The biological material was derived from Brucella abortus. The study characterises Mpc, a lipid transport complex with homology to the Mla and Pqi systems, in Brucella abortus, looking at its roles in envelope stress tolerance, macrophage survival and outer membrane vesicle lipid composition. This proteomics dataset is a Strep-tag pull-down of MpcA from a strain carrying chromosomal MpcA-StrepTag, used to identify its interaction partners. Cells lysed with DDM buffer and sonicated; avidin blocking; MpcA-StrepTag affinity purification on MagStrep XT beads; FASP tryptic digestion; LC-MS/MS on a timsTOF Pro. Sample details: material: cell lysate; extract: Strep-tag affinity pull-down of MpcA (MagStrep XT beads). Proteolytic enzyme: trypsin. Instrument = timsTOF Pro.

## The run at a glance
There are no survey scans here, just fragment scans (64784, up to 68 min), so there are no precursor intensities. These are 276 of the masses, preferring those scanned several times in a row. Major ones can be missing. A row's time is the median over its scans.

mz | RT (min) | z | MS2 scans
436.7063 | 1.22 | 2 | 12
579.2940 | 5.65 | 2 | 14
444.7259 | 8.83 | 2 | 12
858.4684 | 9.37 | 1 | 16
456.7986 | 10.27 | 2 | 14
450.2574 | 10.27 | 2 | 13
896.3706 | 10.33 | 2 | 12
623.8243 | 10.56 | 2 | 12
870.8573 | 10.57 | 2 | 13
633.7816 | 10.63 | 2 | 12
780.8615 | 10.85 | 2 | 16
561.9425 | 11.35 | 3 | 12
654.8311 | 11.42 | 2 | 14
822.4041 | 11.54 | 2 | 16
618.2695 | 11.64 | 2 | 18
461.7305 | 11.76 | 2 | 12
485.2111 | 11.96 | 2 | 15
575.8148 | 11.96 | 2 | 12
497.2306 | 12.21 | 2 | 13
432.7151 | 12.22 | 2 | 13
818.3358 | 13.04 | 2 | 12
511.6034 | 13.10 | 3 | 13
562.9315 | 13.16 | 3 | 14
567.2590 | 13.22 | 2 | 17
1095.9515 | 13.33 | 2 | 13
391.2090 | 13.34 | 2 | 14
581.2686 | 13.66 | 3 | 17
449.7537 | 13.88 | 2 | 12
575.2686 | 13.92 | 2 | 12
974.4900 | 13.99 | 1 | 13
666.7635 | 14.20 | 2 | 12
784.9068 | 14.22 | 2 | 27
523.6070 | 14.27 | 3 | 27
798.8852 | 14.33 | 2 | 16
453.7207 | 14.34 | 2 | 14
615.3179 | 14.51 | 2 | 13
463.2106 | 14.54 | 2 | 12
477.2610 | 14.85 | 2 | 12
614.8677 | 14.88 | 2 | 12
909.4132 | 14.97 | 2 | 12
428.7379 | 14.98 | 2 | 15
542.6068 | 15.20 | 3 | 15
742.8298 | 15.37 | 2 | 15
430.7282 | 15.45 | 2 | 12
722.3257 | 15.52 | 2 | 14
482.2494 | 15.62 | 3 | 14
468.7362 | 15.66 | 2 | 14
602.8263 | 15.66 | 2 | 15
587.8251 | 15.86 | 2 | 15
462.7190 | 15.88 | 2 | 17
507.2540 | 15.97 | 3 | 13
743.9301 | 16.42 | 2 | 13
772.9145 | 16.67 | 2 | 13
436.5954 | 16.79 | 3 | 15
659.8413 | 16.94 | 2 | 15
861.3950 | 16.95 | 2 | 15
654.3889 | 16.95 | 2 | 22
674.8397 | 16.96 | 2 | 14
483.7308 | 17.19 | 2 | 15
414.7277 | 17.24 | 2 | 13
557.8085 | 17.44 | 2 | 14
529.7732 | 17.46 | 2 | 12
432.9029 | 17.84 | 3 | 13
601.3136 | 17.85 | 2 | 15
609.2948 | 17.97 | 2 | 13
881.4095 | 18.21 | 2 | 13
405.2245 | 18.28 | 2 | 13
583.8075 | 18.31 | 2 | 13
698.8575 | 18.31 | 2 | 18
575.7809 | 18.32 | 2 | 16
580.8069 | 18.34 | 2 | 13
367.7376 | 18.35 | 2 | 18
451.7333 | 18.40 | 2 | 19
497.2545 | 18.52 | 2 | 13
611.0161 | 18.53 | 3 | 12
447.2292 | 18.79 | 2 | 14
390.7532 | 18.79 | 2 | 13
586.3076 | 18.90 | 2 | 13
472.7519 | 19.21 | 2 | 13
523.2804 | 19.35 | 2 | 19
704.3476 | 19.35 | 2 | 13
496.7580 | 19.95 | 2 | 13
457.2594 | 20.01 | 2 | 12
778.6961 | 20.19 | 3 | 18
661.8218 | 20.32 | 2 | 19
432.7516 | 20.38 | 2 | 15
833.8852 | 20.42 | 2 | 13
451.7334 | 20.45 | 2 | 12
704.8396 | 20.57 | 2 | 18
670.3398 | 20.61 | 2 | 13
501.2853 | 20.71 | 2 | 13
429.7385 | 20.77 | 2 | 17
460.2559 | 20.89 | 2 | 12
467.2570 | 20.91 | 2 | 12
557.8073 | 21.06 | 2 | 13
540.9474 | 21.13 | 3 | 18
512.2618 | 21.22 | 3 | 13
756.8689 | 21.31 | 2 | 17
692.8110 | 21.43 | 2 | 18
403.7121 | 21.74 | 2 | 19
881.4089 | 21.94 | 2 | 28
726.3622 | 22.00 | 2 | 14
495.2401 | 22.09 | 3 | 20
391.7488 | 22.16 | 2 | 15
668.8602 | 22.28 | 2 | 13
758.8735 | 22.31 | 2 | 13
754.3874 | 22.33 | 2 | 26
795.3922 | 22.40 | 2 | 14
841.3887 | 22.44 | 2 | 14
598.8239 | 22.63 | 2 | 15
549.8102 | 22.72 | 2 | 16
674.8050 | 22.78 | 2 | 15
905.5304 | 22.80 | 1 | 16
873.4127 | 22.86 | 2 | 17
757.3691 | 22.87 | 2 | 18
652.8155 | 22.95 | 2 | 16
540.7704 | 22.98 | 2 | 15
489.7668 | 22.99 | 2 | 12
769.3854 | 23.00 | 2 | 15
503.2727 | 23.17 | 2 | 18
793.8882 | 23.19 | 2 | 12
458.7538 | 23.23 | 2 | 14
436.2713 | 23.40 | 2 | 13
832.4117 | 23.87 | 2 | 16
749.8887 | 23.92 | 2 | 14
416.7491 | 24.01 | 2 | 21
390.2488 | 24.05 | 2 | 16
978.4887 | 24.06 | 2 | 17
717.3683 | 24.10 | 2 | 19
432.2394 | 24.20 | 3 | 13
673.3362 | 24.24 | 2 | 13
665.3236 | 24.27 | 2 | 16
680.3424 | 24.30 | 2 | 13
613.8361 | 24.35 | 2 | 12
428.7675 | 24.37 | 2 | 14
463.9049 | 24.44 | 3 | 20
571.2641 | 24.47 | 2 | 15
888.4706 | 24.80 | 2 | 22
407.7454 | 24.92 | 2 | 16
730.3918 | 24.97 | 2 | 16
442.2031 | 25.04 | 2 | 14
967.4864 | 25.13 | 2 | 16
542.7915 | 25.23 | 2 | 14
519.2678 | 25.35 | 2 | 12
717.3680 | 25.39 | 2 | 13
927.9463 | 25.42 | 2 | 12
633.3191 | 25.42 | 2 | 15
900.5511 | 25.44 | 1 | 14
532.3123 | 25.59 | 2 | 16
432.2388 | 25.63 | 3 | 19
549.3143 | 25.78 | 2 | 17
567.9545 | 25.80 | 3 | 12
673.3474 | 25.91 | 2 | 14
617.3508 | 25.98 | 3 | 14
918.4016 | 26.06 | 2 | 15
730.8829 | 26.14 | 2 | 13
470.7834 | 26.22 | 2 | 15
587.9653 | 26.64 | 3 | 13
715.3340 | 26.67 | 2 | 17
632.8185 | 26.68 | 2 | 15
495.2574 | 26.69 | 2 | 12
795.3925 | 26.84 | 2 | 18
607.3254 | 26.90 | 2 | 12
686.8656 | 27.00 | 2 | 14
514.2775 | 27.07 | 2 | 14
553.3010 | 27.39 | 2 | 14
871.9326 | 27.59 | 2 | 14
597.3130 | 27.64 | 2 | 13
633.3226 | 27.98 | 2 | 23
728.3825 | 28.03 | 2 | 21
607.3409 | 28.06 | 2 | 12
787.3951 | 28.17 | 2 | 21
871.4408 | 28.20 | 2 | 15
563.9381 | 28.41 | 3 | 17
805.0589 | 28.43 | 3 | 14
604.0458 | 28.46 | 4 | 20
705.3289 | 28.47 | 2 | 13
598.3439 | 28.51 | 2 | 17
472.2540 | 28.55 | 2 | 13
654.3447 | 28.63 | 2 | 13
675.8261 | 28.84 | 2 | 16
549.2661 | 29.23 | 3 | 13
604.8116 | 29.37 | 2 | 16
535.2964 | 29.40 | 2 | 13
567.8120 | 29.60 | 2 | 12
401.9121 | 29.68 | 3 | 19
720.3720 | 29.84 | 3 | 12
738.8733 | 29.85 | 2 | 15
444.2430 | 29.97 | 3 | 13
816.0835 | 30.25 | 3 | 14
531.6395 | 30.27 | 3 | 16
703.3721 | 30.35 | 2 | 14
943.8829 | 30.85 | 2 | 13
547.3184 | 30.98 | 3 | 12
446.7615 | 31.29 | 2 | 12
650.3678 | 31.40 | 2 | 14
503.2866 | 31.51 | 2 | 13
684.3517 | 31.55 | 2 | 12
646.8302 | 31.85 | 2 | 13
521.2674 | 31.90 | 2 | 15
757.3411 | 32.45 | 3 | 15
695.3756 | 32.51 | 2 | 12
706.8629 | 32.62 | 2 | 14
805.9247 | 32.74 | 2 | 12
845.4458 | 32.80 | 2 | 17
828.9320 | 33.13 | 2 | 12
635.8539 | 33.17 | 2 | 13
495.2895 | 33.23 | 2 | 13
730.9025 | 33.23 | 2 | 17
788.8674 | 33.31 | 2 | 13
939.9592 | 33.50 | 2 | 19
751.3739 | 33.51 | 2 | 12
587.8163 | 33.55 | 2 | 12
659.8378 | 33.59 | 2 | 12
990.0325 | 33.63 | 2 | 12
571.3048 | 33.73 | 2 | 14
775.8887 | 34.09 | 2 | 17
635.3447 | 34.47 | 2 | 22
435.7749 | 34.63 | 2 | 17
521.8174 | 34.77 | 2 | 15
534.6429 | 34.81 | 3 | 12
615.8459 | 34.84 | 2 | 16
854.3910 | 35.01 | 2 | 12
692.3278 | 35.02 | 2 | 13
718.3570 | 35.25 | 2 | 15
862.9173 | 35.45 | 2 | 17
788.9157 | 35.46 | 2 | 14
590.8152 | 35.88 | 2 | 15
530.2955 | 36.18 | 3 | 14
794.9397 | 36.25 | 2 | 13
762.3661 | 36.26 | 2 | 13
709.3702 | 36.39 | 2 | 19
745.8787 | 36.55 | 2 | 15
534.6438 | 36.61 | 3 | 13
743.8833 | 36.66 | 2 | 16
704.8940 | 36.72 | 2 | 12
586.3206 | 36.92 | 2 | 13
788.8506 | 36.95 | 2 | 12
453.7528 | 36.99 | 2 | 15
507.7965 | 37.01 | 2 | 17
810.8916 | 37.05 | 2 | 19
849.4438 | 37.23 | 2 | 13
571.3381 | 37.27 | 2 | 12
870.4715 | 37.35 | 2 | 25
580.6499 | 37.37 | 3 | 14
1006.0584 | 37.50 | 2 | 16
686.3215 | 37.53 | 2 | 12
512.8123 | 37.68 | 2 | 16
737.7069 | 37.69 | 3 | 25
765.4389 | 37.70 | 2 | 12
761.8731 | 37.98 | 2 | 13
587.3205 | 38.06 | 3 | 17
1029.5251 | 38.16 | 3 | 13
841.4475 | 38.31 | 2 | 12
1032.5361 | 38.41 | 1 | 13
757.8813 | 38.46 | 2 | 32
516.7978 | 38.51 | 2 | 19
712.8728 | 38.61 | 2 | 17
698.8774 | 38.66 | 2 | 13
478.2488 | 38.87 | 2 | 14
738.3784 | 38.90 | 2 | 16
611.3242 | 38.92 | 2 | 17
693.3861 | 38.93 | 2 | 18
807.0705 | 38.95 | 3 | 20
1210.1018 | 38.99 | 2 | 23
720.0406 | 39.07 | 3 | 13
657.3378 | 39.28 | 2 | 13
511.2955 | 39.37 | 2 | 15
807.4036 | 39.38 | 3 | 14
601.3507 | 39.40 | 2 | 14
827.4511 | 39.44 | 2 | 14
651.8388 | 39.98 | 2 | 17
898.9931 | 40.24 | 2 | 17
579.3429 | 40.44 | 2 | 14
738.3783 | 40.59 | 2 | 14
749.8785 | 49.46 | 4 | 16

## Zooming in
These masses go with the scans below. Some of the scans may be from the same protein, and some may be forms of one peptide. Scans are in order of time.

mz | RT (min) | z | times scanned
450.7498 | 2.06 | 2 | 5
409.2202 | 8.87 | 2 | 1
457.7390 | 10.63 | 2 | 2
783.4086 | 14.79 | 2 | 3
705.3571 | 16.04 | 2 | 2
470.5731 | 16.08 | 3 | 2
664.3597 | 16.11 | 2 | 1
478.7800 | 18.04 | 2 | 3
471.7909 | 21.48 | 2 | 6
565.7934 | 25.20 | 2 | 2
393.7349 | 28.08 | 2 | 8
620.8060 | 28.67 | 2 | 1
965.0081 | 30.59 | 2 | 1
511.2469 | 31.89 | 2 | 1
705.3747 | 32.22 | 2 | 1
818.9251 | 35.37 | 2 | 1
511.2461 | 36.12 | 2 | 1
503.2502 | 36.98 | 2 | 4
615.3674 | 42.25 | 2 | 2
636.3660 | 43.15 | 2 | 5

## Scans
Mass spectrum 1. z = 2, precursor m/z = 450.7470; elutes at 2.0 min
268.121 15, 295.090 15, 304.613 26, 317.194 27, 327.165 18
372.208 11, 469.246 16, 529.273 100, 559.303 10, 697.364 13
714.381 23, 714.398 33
Labelled peaks: 529.273 = y5; 317.194 = y3; 714.381 = y7; 697.364 = y7-NH3
Assignment: SVGKPDAAR
Reliability: probable
Alternatives: none
Protein: UDP-N-acetylglucosamine--N-acetylmuramyl-(pentapeptide) pyrophosphoryl-undecaprenol N-acetylglucosamine transferase (murG, Q57C78)

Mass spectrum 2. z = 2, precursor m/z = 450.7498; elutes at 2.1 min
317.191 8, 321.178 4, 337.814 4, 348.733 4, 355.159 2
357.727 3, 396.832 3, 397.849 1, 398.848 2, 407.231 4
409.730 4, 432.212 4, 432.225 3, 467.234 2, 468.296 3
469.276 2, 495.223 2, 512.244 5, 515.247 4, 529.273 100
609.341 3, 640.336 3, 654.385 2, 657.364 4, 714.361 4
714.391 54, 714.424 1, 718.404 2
Same precursor as scan 1 and at about the same time. Recurring here: that scan's y3, y5 and y7.
Labelled peaks: 529.273 = y5; 714.391 = y7; 317.191 = y3; 512.244 = y5-NH3; 407.231 = y8^2; 657.364 = y6; 432.225 = y4; 640.336 = y6-NH3; 469.276 = b5; 355.159 = PDAA internal
Assignment: SVGKPDAAR
Reliability: secure
Alternatives: none
Protein: UDP-N-acetylglucosamine--N-acetylmuramyl-(pentapeptide) pyrophosphoryl-undecaprenol N-acetylglucosamine transferase (murG, Q57C78)

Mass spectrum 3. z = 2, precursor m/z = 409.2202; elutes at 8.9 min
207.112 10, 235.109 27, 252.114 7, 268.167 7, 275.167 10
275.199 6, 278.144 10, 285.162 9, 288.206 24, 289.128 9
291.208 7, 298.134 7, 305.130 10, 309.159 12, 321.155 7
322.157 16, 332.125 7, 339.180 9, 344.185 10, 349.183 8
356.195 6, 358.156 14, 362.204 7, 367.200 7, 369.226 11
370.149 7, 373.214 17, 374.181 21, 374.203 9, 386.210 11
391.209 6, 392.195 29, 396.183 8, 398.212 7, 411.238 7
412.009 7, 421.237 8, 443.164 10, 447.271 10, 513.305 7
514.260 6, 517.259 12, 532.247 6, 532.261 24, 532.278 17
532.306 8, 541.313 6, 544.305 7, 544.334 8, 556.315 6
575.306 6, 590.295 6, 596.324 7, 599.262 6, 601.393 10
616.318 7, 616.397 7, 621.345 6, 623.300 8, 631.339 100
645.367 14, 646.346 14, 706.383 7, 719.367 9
Labelled peaks: nothing assigned
Assignment: unknown

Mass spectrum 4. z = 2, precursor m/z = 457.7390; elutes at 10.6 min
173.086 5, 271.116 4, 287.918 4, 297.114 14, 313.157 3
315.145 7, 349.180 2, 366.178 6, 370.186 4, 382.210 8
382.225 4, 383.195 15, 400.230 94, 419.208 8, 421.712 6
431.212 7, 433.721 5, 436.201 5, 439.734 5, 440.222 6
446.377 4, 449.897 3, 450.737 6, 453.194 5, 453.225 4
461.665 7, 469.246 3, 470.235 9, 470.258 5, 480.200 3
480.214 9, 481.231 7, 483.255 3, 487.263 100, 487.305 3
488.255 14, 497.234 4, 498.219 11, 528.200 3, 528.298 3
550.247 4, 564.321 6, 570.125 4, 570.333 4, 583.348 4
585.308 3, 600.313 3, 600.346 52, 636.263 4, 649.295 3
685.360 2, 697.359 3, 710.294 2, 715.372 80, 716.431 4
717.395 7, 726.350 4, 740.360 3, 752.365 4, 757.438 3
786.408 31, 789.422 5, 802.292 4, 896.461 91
Labelled peaks: 487.263 = y4; 400.230 = y3; 715.372 = y6; 600.346 = y5; 786.408 = y7; 498.219 = b5-NH3; 470.235 = y4-NH3; 497.234 = b5-H2O; 697.359 = y6-H2O; 740.360 = b7
Assignment: QADLSPQR
Reliability: secure
Alternatives: none
Protein: UDP-N-acetylglucosamine--N-acetylmuramyl-(pentapeptide) pyrophosphoryl-undecaprenol N-acetylglucosamine transferase (murG, Q57C78)

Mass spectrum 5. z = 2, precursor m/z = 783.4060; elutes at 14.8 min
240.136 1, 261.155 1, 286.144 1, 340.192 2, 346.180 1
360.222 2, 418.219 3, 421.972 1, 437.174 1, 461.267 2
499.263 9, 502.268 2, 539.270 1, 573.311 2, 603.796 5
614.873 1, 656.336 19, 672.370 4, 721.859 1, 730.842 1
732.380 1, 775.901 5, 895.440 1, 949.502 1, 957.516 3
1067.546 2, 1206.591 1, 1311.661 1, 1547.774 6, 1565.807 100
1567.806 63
Labelled peaks: 1565.807 = parent; 499.263 = b4; 603.796 = b10^2; 418.219 = b7^2; 1067.546 = y10; 360.222 = y4; 1206.591 = b10; 539.270 = b9^2; 261.155 = y3
Assignment: RLNDAHQIEEVGGK
Reliability: probable
Alternatives: none
Protein: Ketol-acid reductoisomerase (NADP(+)) (ilvC, Q57CC7)

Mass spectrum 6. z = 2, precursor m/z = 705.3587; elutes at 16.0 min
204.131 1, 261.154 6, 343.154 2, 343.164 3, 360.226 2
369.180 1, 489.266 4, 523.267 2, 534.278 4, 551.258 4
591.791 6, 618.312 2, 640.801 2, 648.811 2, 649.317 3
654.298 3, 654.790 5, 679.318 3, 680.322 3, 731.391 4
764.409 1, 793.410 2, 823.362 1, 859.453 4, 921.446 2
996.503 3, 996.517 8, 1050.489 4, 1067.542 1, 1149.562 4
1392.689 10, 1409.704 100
Relative to scan 5, the neutral mass is about 156.09 Da lighter. Shared peaks include scan 5's y3, y4 and y10. Moved by the same mass: that scan's b4 to 343.164 (b3 here), b10 to 1050.489 (b9 here).
Labelled peaks: 1409.704 = parent; 996.517 = y9; 591.791 = y11^2; 261.154 = y3; 859.453 = y8; 731.391 = y7; 551.258 = b5; 1149.562 = b10; 489.266 = y5; 534.278 = y10^2; 1050.489 = b9; 343.164 = b3; 649.317 = y12^2 isotope; 679.318 = b6; 360.226 = y4; 921.446 = b8; 618.312 = y6; 648.811 = y12^2; 1067.542 = y10; 204.131 = y2
Assignment: LNDAHQIEEVGGK
Reliability: secure
Alternatives: none
Protein: Ketol-acid reductoisomerase (NADP(+)) (ilvC, Q57CC7)

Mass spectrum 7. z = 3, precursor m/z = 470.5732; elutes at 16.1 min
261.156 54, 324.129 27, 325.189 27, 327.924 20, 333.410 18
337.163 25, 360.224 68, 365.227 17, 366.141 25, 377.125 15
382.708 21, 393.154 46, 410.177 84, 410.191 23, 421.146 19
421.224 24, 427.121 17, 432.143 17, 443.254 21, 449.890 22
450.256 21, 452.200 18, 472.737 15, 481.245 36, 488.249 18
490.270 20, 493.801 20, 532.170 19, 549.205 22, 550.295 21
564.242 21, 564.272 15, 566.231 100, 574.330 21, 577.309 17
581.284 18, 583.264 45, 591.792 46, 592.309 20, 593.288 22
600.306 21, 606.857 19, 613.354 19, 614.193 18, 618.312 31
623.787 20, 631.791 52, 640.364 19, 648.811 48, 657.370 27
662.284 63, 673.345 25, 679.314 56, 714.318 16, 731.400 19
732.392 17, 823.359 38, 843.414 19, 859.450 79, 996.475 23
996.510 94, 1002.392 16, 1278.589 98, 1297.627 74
The same neutral mass as scan 6, in a different charge state and at about the same time. Shared peaks include scan 6's y3, y4, y6, y7, y8, y9, y11^2 and y12^2.
Labelled peaks: 996.510 = y9; 859.450 = y8; 360.224 = y4; 662.284 = b6-NH3; 679.314 = b6; 261.156 = y3; 648.811 = y12^2; 591.792 = y11^2; 618.312 = y6; 324.129 = DAH internal; 337.163 = AHQ internal; 421.224 = y8-H2O^2; 600.306 = y6-H2O; 623.787 = b12-NH3^2; 731.400 = y7
Assignment: LNDAHQIEEVGGK
Reliability: secure
Alternatives: none
Protein: Ketol-acid reductoisomerase (NADP(+)) (ilvC, Q57CC7)

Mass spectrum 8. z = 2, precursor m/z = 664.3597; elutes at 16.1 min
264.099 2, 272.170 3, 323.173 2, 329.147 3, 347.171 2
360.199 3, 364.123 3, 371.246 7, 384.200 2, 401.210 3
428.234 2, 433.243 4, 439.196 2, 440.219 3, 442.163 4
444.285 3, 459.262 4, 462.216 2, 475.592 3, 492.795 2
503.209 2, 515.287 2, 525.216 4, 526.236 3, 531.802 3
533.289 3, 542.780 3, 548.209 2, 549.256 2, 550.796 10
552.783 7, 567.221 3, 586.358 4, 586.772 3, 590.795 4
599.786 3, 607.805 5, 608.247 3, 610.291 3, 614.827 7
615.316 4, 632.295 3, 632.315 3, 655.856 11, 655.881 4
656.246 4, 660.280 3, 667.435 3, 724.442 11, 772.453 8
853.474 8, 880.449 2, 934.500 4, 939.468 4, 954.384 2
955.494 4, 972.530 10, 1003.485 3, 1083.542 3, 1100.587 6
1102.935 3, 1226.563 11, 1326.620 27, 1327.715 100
Labelled peaks: 1327.715 = parent; 655.856 = parent-NH3^2; 550.796 = y9^2; 972.530 = y8; 772.453 = y6; 371.246 = y3; 614.827 = y10^2; 1100.587 = y9; 586.358 = y5; 939.468 = b8-H2O; 955.494 = y8-NH3; 1083.542 = y9-NH3
Assignment: VQQAEWSKPVR
Reliability: secure
Alternatives: none
Protein: Serine hydrolase family protein (BruAb1_0858, Q57DR0)

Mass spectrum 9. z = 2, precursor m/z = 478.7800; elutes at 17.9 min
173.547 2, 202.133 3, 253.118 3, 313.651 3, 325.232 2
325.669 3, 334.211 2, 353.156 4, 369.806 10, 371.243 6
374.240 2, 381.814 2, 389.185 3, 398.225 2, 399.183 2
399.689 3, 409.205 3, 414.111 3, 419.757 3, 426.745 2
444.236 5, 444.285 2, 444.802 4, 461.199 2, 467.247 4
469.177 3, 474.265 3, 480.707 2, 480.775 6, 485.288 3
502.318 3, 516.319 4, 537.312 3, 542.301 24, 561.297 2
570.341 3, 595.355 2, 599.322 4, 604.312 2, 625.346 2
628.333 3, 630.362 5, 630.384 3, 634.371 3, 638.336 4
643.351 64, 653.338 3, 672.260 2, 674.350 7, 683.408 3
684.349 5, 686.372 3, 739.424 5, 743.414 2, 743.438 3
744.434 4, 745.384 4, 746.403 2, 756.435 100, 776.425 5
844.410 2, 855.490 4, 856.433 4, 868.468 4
Labelled peaks: 756.435 = y7; 643.351 = y6; 542.301 = y5; 371.243 = y3; 739.424 = y7-NH3; 855.490 = y8; 485.288 = y4; 625.346 = y6-H2O
Assignment: TVITGNPVR
Reliability: secure
Alternatives: none
Protein: UDP-N-acetylglucosamine--N-acetylmuramyl-(pentapeptide) pyrophosphoryl-undecaprenol N-acetylglucosamine transferase (murG, Q57C78)

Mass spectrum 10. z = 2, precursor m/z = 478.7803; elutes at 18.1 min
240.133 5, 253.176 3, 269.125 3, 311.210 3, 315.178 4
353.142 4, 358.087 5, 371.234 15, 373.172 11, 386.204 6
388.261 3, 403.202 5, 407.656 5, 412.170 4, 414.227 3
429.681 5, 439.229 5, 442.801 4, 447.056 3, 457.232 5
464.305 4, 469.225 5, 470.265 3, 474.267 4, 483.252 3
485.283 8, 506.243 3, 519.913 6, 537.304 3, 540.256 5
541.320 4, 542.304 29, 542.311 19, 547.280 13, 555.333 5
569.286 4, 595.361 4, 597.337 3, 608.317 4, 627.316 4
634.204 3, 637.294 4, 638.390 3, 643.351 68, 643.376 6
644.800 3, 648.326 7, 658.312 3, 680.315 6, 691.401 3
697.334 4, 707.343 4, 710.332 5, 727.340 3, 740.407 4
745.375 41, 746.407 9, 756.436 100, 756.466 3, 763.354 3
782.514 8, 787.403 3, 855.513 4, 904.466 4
Same precursor as scan 9 and at about the same time. The peaks in common include scan 9's y4, y5, y6 and y7.
Labelled peaks: 756.436 = y7; 643.351 = y6; 542.304 = y5; 485.283 = y4; 386.204 = ITGN internal; 569.286 = b6-NH3; 269.125 = GNP internal; 470.265 = parent-NH3^2
Assignment: TVITGNPVR
Reliability: secure
Alternatives: none
Protein: UDP-N-acetylglucosamine--N-acetylmuramyl-(pentapeptide) pyrophosphoryl-undecaprenol N-acetylglucosamine transferase (murG, Q57C78)

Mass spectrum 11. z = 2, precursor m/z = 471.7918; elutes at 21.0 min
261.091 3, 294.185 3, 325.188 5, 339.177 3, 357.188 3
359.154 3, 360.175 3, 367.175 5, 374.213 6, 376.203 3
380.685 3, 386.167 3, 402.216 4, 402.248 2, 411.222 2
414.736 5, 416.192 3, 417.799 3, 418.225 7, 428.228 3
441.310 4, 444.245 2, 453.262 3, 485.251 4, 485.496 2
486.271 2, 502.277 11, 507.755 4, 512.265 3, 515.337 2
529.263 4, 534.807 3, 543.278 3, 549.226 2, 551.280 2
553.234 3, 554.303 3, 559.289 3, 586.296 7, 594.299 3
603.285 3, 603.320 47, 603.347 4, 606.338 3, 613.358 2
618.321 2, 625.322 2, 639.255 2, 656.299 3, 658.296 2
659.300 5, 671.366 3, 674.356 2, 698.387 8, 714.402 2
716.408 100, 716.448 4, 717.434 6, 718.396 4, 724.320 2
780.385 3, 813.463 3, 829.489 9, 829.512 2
Labelled peaks: 716.408 = y6; 603.320 = y5; 502.277 = y4; 829.489 = y7; 698.387 = y6-H2O; 586.296 = y5-NH3; 374.213 = y3; 485.251 = y4-NH3; 441.310 = b4; 357.188 = y3-NH3
Assignment: LLITQQAR
Reliability: secure
Alternatives: none
Protein: UDP-N-acetylglucosamine--N-acetylmuramyl-(pentapeptide) pyrophosphoryl-undecaprenol N-acetylglucosamine transferase (murG, Q57C78)

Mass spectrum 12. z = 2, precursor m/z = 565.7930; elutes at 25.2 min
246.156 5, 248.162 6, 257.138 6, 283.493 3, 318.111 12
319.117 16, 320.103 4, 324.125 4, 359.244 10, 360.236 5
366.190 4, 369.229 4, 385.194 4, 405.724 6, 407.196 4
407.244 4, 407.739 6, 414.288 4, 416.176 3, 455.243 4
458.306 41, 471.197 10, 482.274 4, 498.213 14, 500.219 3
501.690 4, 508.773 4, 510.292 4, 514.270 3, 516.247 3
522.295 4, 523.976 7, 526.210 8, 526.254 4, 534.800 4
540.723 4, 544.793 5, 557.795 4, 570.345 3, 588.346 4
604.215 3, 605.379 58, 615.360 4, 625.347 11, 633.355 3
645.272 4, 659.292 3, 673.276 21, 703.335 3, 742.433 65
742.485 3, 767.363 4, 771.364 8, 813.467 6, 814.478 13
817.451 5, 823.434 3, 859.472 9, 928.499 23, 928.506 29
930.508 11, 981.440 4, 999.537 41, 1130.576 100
Labelled peaks: 1130.576 = parent; 742.433 = y6; 605.379 = y5; 999.537 = y9; 458.306 = y4; 928.499 = y8; 673.276 = b6; 498.213 = a5; 318.111 = b3; 471.197 = DAHF internal; 359.244 = y3; 526.210 = b5; 813.467 = y7; 246.156 = y2; 407.244 = y7^2; 455.243 = AHFV internal; 588.346 = y5-NH3
Assignment: MADAHFVIAR
Reliability: secure
Alternatives: none
Protein: UDP-N-acetylglucosamine--N-acetylmuramyl-(pentapeptide) pyrophosphoryl-undecaprenol N-acetylglucosamine transferase (murG, Q57C78)

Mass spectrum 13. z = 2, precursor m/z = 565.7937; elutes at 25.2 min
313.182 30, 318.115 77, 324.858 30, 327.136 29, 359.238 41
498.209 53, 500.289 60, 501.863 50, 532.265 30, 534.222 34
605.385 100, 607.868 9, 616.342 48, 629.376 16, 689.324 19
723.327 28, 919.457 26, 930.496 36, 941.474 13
The same precursor as scan 12 and at about the same time. Shared peaks include that scan's b3, y3 and y5.
Labelled peaks: 605.385 = y5; 318.115 = b3; 359.238 = y3
Assignment: MADAHFVIAR
Reliability: probable
Alternatives: none
Protein: UDP-N-acetylglucosamine--N-acetylmuramyl-(pentapeptide) pyrophosphoryl-undecaprenol N-acetylglucosamine transferase (murG, Q57C78)

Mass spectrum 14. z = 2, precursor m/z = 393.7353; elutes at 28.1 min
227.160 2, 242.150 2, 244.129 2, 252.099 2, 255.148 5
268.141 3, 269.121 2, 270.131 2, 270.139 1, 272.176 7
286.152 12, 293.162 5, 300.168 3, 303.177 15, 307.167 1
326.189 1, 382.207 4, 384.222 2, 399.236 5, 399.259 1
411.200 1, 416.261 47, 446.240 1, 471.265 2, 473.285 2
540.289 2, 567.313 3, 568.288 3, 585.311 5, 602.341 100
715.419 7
Labelled peaks: 416.261 = y4; 303.177 = y3; 286.152 = y3-NH3; 715.419 = y7; 399.236 = y4-NH3; 300.168 = NKG internal; 473.285 = y5; 242.150 = GLA internal
Assignment: ANKGLAGR
Reliability: uncertain
Alternatives: none
Protein: UDP-N-acetylglucosamine--N-acetylmuramyl-(pentapeptide) pyrophosphoryl-undecaprenol N-acetylglucosamine transferase (murG, Q57C78), if the peptide is right

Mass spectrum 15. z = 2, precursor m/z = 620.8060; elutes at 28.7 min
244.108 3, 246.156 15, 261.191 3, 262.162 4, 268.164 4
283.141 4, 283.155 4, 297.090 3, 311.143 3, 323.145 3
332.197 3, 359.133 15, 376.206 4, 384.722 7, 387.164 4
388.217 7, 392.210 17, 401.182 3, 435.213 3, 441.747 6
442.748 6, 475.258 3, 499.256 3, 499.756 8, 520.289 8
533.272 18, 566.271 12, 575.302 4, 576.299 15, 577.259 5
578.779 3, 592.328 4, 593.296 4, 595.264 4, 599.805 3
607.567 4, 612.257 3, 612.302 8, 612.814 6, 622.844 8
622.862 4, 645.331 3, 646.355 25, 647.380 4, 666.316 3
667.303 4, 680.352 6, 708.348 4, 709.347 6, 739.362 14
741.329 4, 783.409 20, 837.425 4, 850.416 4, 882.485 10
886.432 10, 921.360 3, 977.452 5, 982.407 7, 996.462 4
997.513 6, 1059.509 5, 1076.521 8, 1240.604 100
Labelled peaks: 1240.604 = parent; 646.355 = y6; 783.409 = y7; 533.272 = y5; 392.210 = y7^2; 246.156 = y2; 359.133 = b3; 882.485 = y8; 612.302 = parent-NH3^2; 680.352 = a6; 441.747 = y8^2; 997.513 = y9; 577.259 = b5-H2O; 977.452 = b9-H2O; 595.264 = b5; 708.348 = b6; 401.182 = WDV internal; 244.108 = b2; 499.256 = y9^2
Assignment: GWDVHLATDAR
Reliability: secure
Alternatives: none
Protein: UDP-N-acetylglucosamine--N-acetylmuramyl-(pentapeptide) pyrophosphoryl-undecaprenol N-acetylglucosamine transferase (murG, Q57C78)

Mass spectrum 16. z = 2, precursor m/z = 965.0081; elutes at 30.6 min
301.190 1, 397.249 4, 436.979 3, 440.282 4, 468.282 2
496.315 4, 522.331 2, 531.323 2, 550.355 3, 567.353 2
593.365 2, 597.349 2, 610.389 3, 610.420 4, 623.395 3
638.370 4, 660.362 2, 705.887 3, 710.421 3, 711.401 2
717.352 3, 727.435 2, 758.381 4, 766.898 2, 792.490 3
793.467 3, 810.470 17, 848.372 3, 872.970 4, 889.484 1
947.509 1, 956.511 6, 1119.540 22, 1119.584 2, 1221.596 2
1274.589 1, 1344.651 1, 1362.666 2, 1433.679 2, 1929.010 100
Labelled peaks: 1929.010 = parent; 1119.540 = y10; 810.470 = b9; 956.511 = parent-NH3^2; 872.970 = y17^2; 397.249 = b4; 758.381 = y7; 496.315 = b5; 717.352 = y14^2; 1433.679 = y14; 1362.666 = y13; 567.353 = b6; 766.898 = y15^2; 1274.589 = y12-NH3; 1344.651 = y13-H2O
Assignment: SPVLVAAATPYTPAGKDDR
Reliability: probable
Alternatives: none
Protein: UDP-N-acetylglucosamine--N-acetylmuramyl-(pentapeptide) pyrophosphoryl-undecaprenol N-acetylglucosamine transferase (murG, Q57C78)

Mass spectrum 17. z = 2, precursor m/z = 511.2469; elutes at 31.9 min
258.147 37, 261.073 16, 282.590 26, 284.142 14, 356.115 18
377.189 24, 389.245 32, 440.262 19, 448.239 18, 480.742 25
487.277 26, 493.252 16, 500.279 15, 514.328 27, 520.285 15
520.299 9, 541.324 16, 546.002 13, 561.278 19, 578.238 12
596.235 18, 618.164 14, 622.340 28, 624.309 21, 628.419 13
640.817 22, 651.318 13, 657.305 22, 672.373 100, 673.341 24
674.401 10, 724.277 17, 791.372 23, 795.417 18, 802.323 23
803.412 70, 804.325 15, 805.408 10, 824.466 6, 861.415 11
Labelled peaks: 672.373 = y5; 803.412 = y6; 258.147 = y2-H2O; 389.245 = y3
Assignment: AM(+15.99)MPWIEK
Reliability: probable
Alternatives: none
Protein: Ketol-acid reductoisomerase (NADP(+)) (ilvC, Q57CC7)

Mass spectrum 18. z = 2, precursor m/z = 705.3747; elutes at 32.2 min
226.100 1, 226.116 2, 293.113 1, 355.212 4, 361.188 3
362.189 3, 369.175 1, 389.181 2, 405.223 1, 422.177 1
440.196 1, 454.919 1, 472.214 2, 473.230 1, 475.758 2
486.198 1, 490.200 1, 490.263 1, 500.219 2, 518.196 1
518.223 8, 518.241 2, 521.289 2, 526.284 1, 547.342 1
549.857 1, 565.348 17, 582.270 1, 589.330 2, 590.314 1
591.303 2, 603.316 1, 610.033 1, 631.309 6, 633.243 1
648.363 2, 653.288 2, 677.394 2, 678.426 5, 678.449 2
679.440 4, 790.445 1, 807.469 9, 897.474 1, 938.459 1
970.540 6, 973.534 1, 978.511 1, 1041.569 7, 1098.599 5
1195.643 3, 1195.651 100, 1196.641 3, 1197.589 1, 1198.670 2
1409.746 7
Labelled peaks: nothing assigned
Assignment: not identified

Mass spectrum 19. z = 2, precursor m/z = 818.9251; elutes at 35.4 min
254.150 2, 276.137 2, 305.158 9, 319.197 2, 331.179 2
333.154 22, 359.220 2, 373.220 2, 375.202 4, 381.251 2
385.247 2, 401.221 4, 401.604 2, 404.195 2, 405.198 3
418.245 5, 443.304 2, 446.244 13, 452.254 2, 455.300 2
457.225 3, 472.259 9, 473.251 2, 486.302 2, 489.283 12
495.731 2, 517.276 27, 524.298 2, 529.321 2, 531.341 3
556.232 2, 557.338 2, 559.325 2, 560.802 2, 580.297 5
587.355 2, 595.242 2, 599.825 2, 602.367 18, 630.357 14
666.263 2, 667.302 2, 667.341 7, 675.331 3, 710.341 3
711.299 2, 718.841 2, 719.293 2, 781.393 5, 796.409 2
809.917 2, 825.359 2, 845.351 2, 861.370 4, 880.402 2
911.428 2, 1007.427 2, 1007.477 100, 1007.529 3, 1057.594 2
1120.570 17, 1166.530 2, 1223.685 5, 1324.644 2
Labelled peaks: 1007.477 = y10; 517.276 = b6; 333.154 = AGGF internal; 602.367 = a7; 1120.570 = y11; 630.357 = b7; 489.283 = a6; 667.341 = y7; 781.393 = y8; 580.297 = y6; 375.202 = GGFL internal; 495.731 = y10-NH3^2; 809.917 = parent-H2O^2; 1324.644 = y13; 452.254 = y4; 556.232 = PENSGA internal
Assignment: AIAGGFLPENSGAYAAK
Reliability: probable
Alternatives: none
Protein: UDP-N-acetylglucosamine--N-acetylmuramyl-(pentapeptide) pyrophosphoryl-undecaprenol N-acetylglucosamine transferase (murG, Q57C78)

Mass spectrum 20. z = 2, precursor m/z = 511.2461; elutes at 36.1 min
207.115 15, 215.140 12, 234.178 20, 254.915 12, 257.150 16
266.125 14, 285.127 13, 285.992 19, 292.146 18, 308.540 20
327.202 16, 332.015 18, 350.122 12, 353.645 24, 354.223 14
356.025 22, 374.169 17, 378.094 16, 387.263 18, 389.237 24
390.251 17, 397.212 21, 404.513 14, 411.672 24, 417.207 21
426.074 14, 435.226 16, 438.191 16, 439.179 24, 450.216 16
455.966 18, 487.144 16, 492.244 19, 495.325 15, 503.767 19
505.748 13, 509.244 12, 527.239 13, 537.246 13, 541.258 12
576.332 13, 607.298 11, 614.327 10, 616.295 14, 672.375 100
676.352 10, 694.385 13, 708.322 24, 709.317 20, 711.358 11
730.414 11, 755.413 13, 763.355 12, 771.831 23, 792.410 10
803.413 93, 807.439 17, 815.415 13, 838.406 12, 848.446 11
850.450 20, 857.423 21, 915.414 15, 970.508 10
The same precursor as scan 17, but 4 min later. Recurring here: that scan's y3, y5 and y6.
Labelled peaks: 672.375 = y5; 803.413 = y6; 389.237 = y3; 350.122 = b3
Assignment: AM(+15.99)MPWIEK
Reliability: probable
Alternatives: none
Protein: Ketol-acid reductoisomerase (NADP(+)) (ilvC, Q57CC7)

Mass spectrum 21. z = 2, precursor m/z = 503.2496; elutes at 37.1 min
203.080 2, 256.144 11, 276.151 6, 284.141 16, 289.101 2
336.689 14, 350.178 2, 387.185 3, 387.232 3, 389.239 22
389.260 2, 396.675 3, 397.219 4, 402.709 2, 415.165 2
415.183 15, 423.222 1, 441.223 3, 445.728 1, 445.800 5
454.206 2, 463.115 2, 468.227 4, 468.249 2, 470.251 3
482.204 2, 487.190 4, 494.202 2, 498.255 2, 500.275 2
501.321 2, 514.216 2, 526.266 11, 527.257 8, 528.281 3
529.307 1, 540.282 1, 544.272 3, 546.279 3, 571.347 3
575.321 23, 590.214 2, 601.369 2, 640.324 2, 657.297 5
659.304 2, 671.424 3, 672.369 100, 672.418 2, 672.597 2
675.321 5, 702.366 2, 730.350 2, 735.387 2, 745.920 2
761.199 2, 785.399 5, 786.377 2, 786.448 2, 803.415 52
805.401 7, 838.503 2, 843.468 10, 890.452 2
Compared with scan 20, this peptide measures about 15.99 Da lighter. The peaks in common include scan 20's y3, y5 and y6.
Labelled peaks: 672.369 = y5; 803.415 = y6; 575.321 = y4; 389.239 = y3; 284.141 = PW internal; 415.183 = MPW internal; 336.689 = y5^2; 256.144 = PW-CO internal; 526.266 = PWIE internal; 276.151 = y2; 785.399 = y6-H2O; 730.350 = b6; 786.377 = y6-NH3
Assignment: AMMPWIEK
Reliability: secure
Alternatives: none
Protein: Ketol-acid reductoisomerase (NADP(+)) (ilvC, Q57CC7)

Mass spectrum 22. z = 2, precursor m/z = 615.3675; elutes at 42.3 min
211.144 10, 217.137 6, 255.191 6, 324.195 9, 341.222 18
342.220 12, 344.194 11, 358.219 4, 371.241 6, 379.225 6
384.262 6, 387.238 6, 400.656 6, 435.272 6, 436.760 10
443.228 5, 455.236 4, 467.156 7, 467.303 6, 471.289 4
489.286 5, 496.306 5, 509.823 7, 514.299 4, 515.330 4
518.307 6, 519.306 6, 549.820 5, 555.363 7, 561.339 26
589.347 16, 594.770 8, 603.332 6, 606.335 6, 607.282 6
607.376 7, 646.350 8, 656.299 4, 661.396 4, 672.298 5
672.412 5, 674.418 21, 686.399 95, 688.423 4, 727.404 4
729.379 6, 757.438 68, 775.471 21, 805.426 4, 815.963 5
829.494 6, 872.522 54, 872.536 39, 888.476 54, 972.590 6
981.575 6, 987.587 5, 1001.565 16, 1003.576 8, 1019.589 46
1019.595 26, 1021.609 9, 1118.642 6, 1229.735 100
Labelled peaks: 1229.735 = parent; 872.522 = y8; 1019.589 = y9; 561.339 = y5; 775.471 = y7; 674.418 = y6; 1001.565 = y9-H2O; 344.194 = y3-NH3; 211.144 = b2; 436.760 = y8^2; 379.225 = y7-H2O^2; 443.228 = PFPT internal; 549.820 = y10-H2O^2; 358.219 = b3
Assignment: LPFPTITVVSR
Reliability: secure
Alternatives: none
Protein: Serine hydrolase family protein (BruAb1_0858, Q57DR0)
Another precursor seems to contribute: NLLMAPAFVPR, charge 2, m/z 614.85; its peaks: 341.222 = b3; 371.241 = y3; 518.307 = y4; 589.347 = y5; 686.399 = y6; 757.438 = y7; 888.476 = y8

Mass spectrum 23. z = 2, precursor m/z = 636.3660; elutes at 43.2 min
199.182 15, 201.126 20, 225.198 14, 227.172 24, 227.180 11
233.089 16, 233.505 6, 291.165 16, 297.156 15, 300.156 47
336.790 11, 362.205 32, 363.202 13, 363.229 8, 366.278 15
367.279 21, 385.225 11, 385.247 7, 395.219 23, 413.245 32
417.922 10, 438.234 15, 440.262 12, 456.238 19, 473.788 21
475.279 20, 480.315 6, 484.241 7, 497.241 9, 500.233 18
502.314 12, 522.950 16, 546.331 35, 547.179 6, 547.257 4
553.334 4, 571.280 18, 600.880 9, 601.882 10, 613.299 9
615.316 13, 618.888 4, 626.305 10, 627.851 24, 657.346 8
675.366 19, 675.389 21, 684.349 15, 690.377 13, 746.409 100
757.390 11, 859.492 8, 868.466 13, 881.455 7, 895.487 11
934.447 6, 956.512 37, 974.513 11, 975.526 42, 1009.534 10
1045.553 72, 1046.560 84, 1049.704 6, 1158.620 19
Labelled peaks: 746.409 = y8; 1046.560 = y11 isotope; 1045.553 = y11; 300.156 = LAD internal; 956.512 = y10-H2O; 546.331 = y6; 362.205 = y4; 413.245 = b4; 627.851 = parent-NH3^2; 227.172 = b2; 475.279 = y5; 1158.620 = y12; 675.366 = y7; 291.165 = y3; 199.182 = a2; 974.513 = y10; 657.346 = y7-H2O; 859.492 = y9; 385.247 = a4
Assignment: LLADLAEAIASGK
Reliability: secure
Alternatives: none
Protein: UDP-N-acetylglucosamine--N-acetylmuramyl-(pentapeptide) pyrophosphoryl-undecaprenol N-acetylglucosamine transferase (murG, Q57C78)

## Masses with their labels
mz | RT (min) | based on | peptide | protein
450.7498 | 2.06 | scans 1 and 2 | SVGKPDAAR | murG
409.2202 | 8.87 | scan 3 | not assigned | -
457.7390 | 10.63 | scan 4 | QADLSPQR | murG
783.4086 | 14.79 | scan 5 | RLNDAHQIEEVGGK | ilvC
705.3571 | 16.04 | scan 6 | LNDAHQIEEVGGK | ilvC
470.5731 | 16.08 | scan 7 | LNDAHQIEEVGGK | ilvC
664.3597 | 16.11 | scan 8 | VQQAEWSKPVR | Serine hydrolase family protein (Q57DR0)
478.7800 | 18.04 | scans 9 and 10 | TVITGNPVR | murG
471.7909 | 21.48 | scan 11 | LLITQQAR | murG
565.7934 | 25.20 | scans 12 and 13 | MADAHFVIAR | murG
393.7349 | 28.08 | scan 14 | ANKGLAGR (uncertain) | murG, if the peptide is right
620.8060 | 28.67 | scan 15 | GWDVHLATDAR | murG
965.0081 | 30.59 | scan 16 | SPVLVAAATPYTPAGKDDR | murG
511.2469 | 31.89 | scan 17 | AM(+15.99)MPWIEK | ilvC
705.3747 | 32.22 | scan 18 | not assigned | -
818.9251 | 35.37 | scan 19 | AIAGGFLPENSGAYAAK | murG
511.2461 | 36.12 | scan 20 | AM(+15.99)MPWIEK | ilvC
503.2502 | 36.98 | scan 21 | AMMPWIEK | ilvC
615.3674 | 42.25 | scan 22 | LPFPTITVVSR | Serine hydrolase family protein (Q57DR0)
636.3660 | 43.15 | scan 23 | LLADLAEAIASGK | murG

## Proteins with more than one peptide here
- Scans 1, 2, 4, 9, 10, 11, 12, 13, 15, 16, 19 and 23: 9 peptides of UDP-N-acetylglucosamine--N-acetylmuramyl-(pentapeptide) pyrophosphoryl-undecaprenol N-acetylglucosamine transferase (murG, Q57C78). These scans cover residues 35-45, 144-188, 222-229, 260-269, 316-323 and 347-368 of its 379 residues. Scan 14 may belong here too.
- Scans 5, 6, 7, 17, 20 and 21: 3 peptides of Ketol-acid reductoisomerase (NADP(+)) (ilvC, Q57CC7). These scans cover residues 307-320 and 323-330 of its 339 residues.
- Scans 8 and 22: 2 peptides of Serine hydrolase family protein (BruAb1_0858, Q57DR0). These scans cover residues 36-46 and 119-129 of its 188 residues.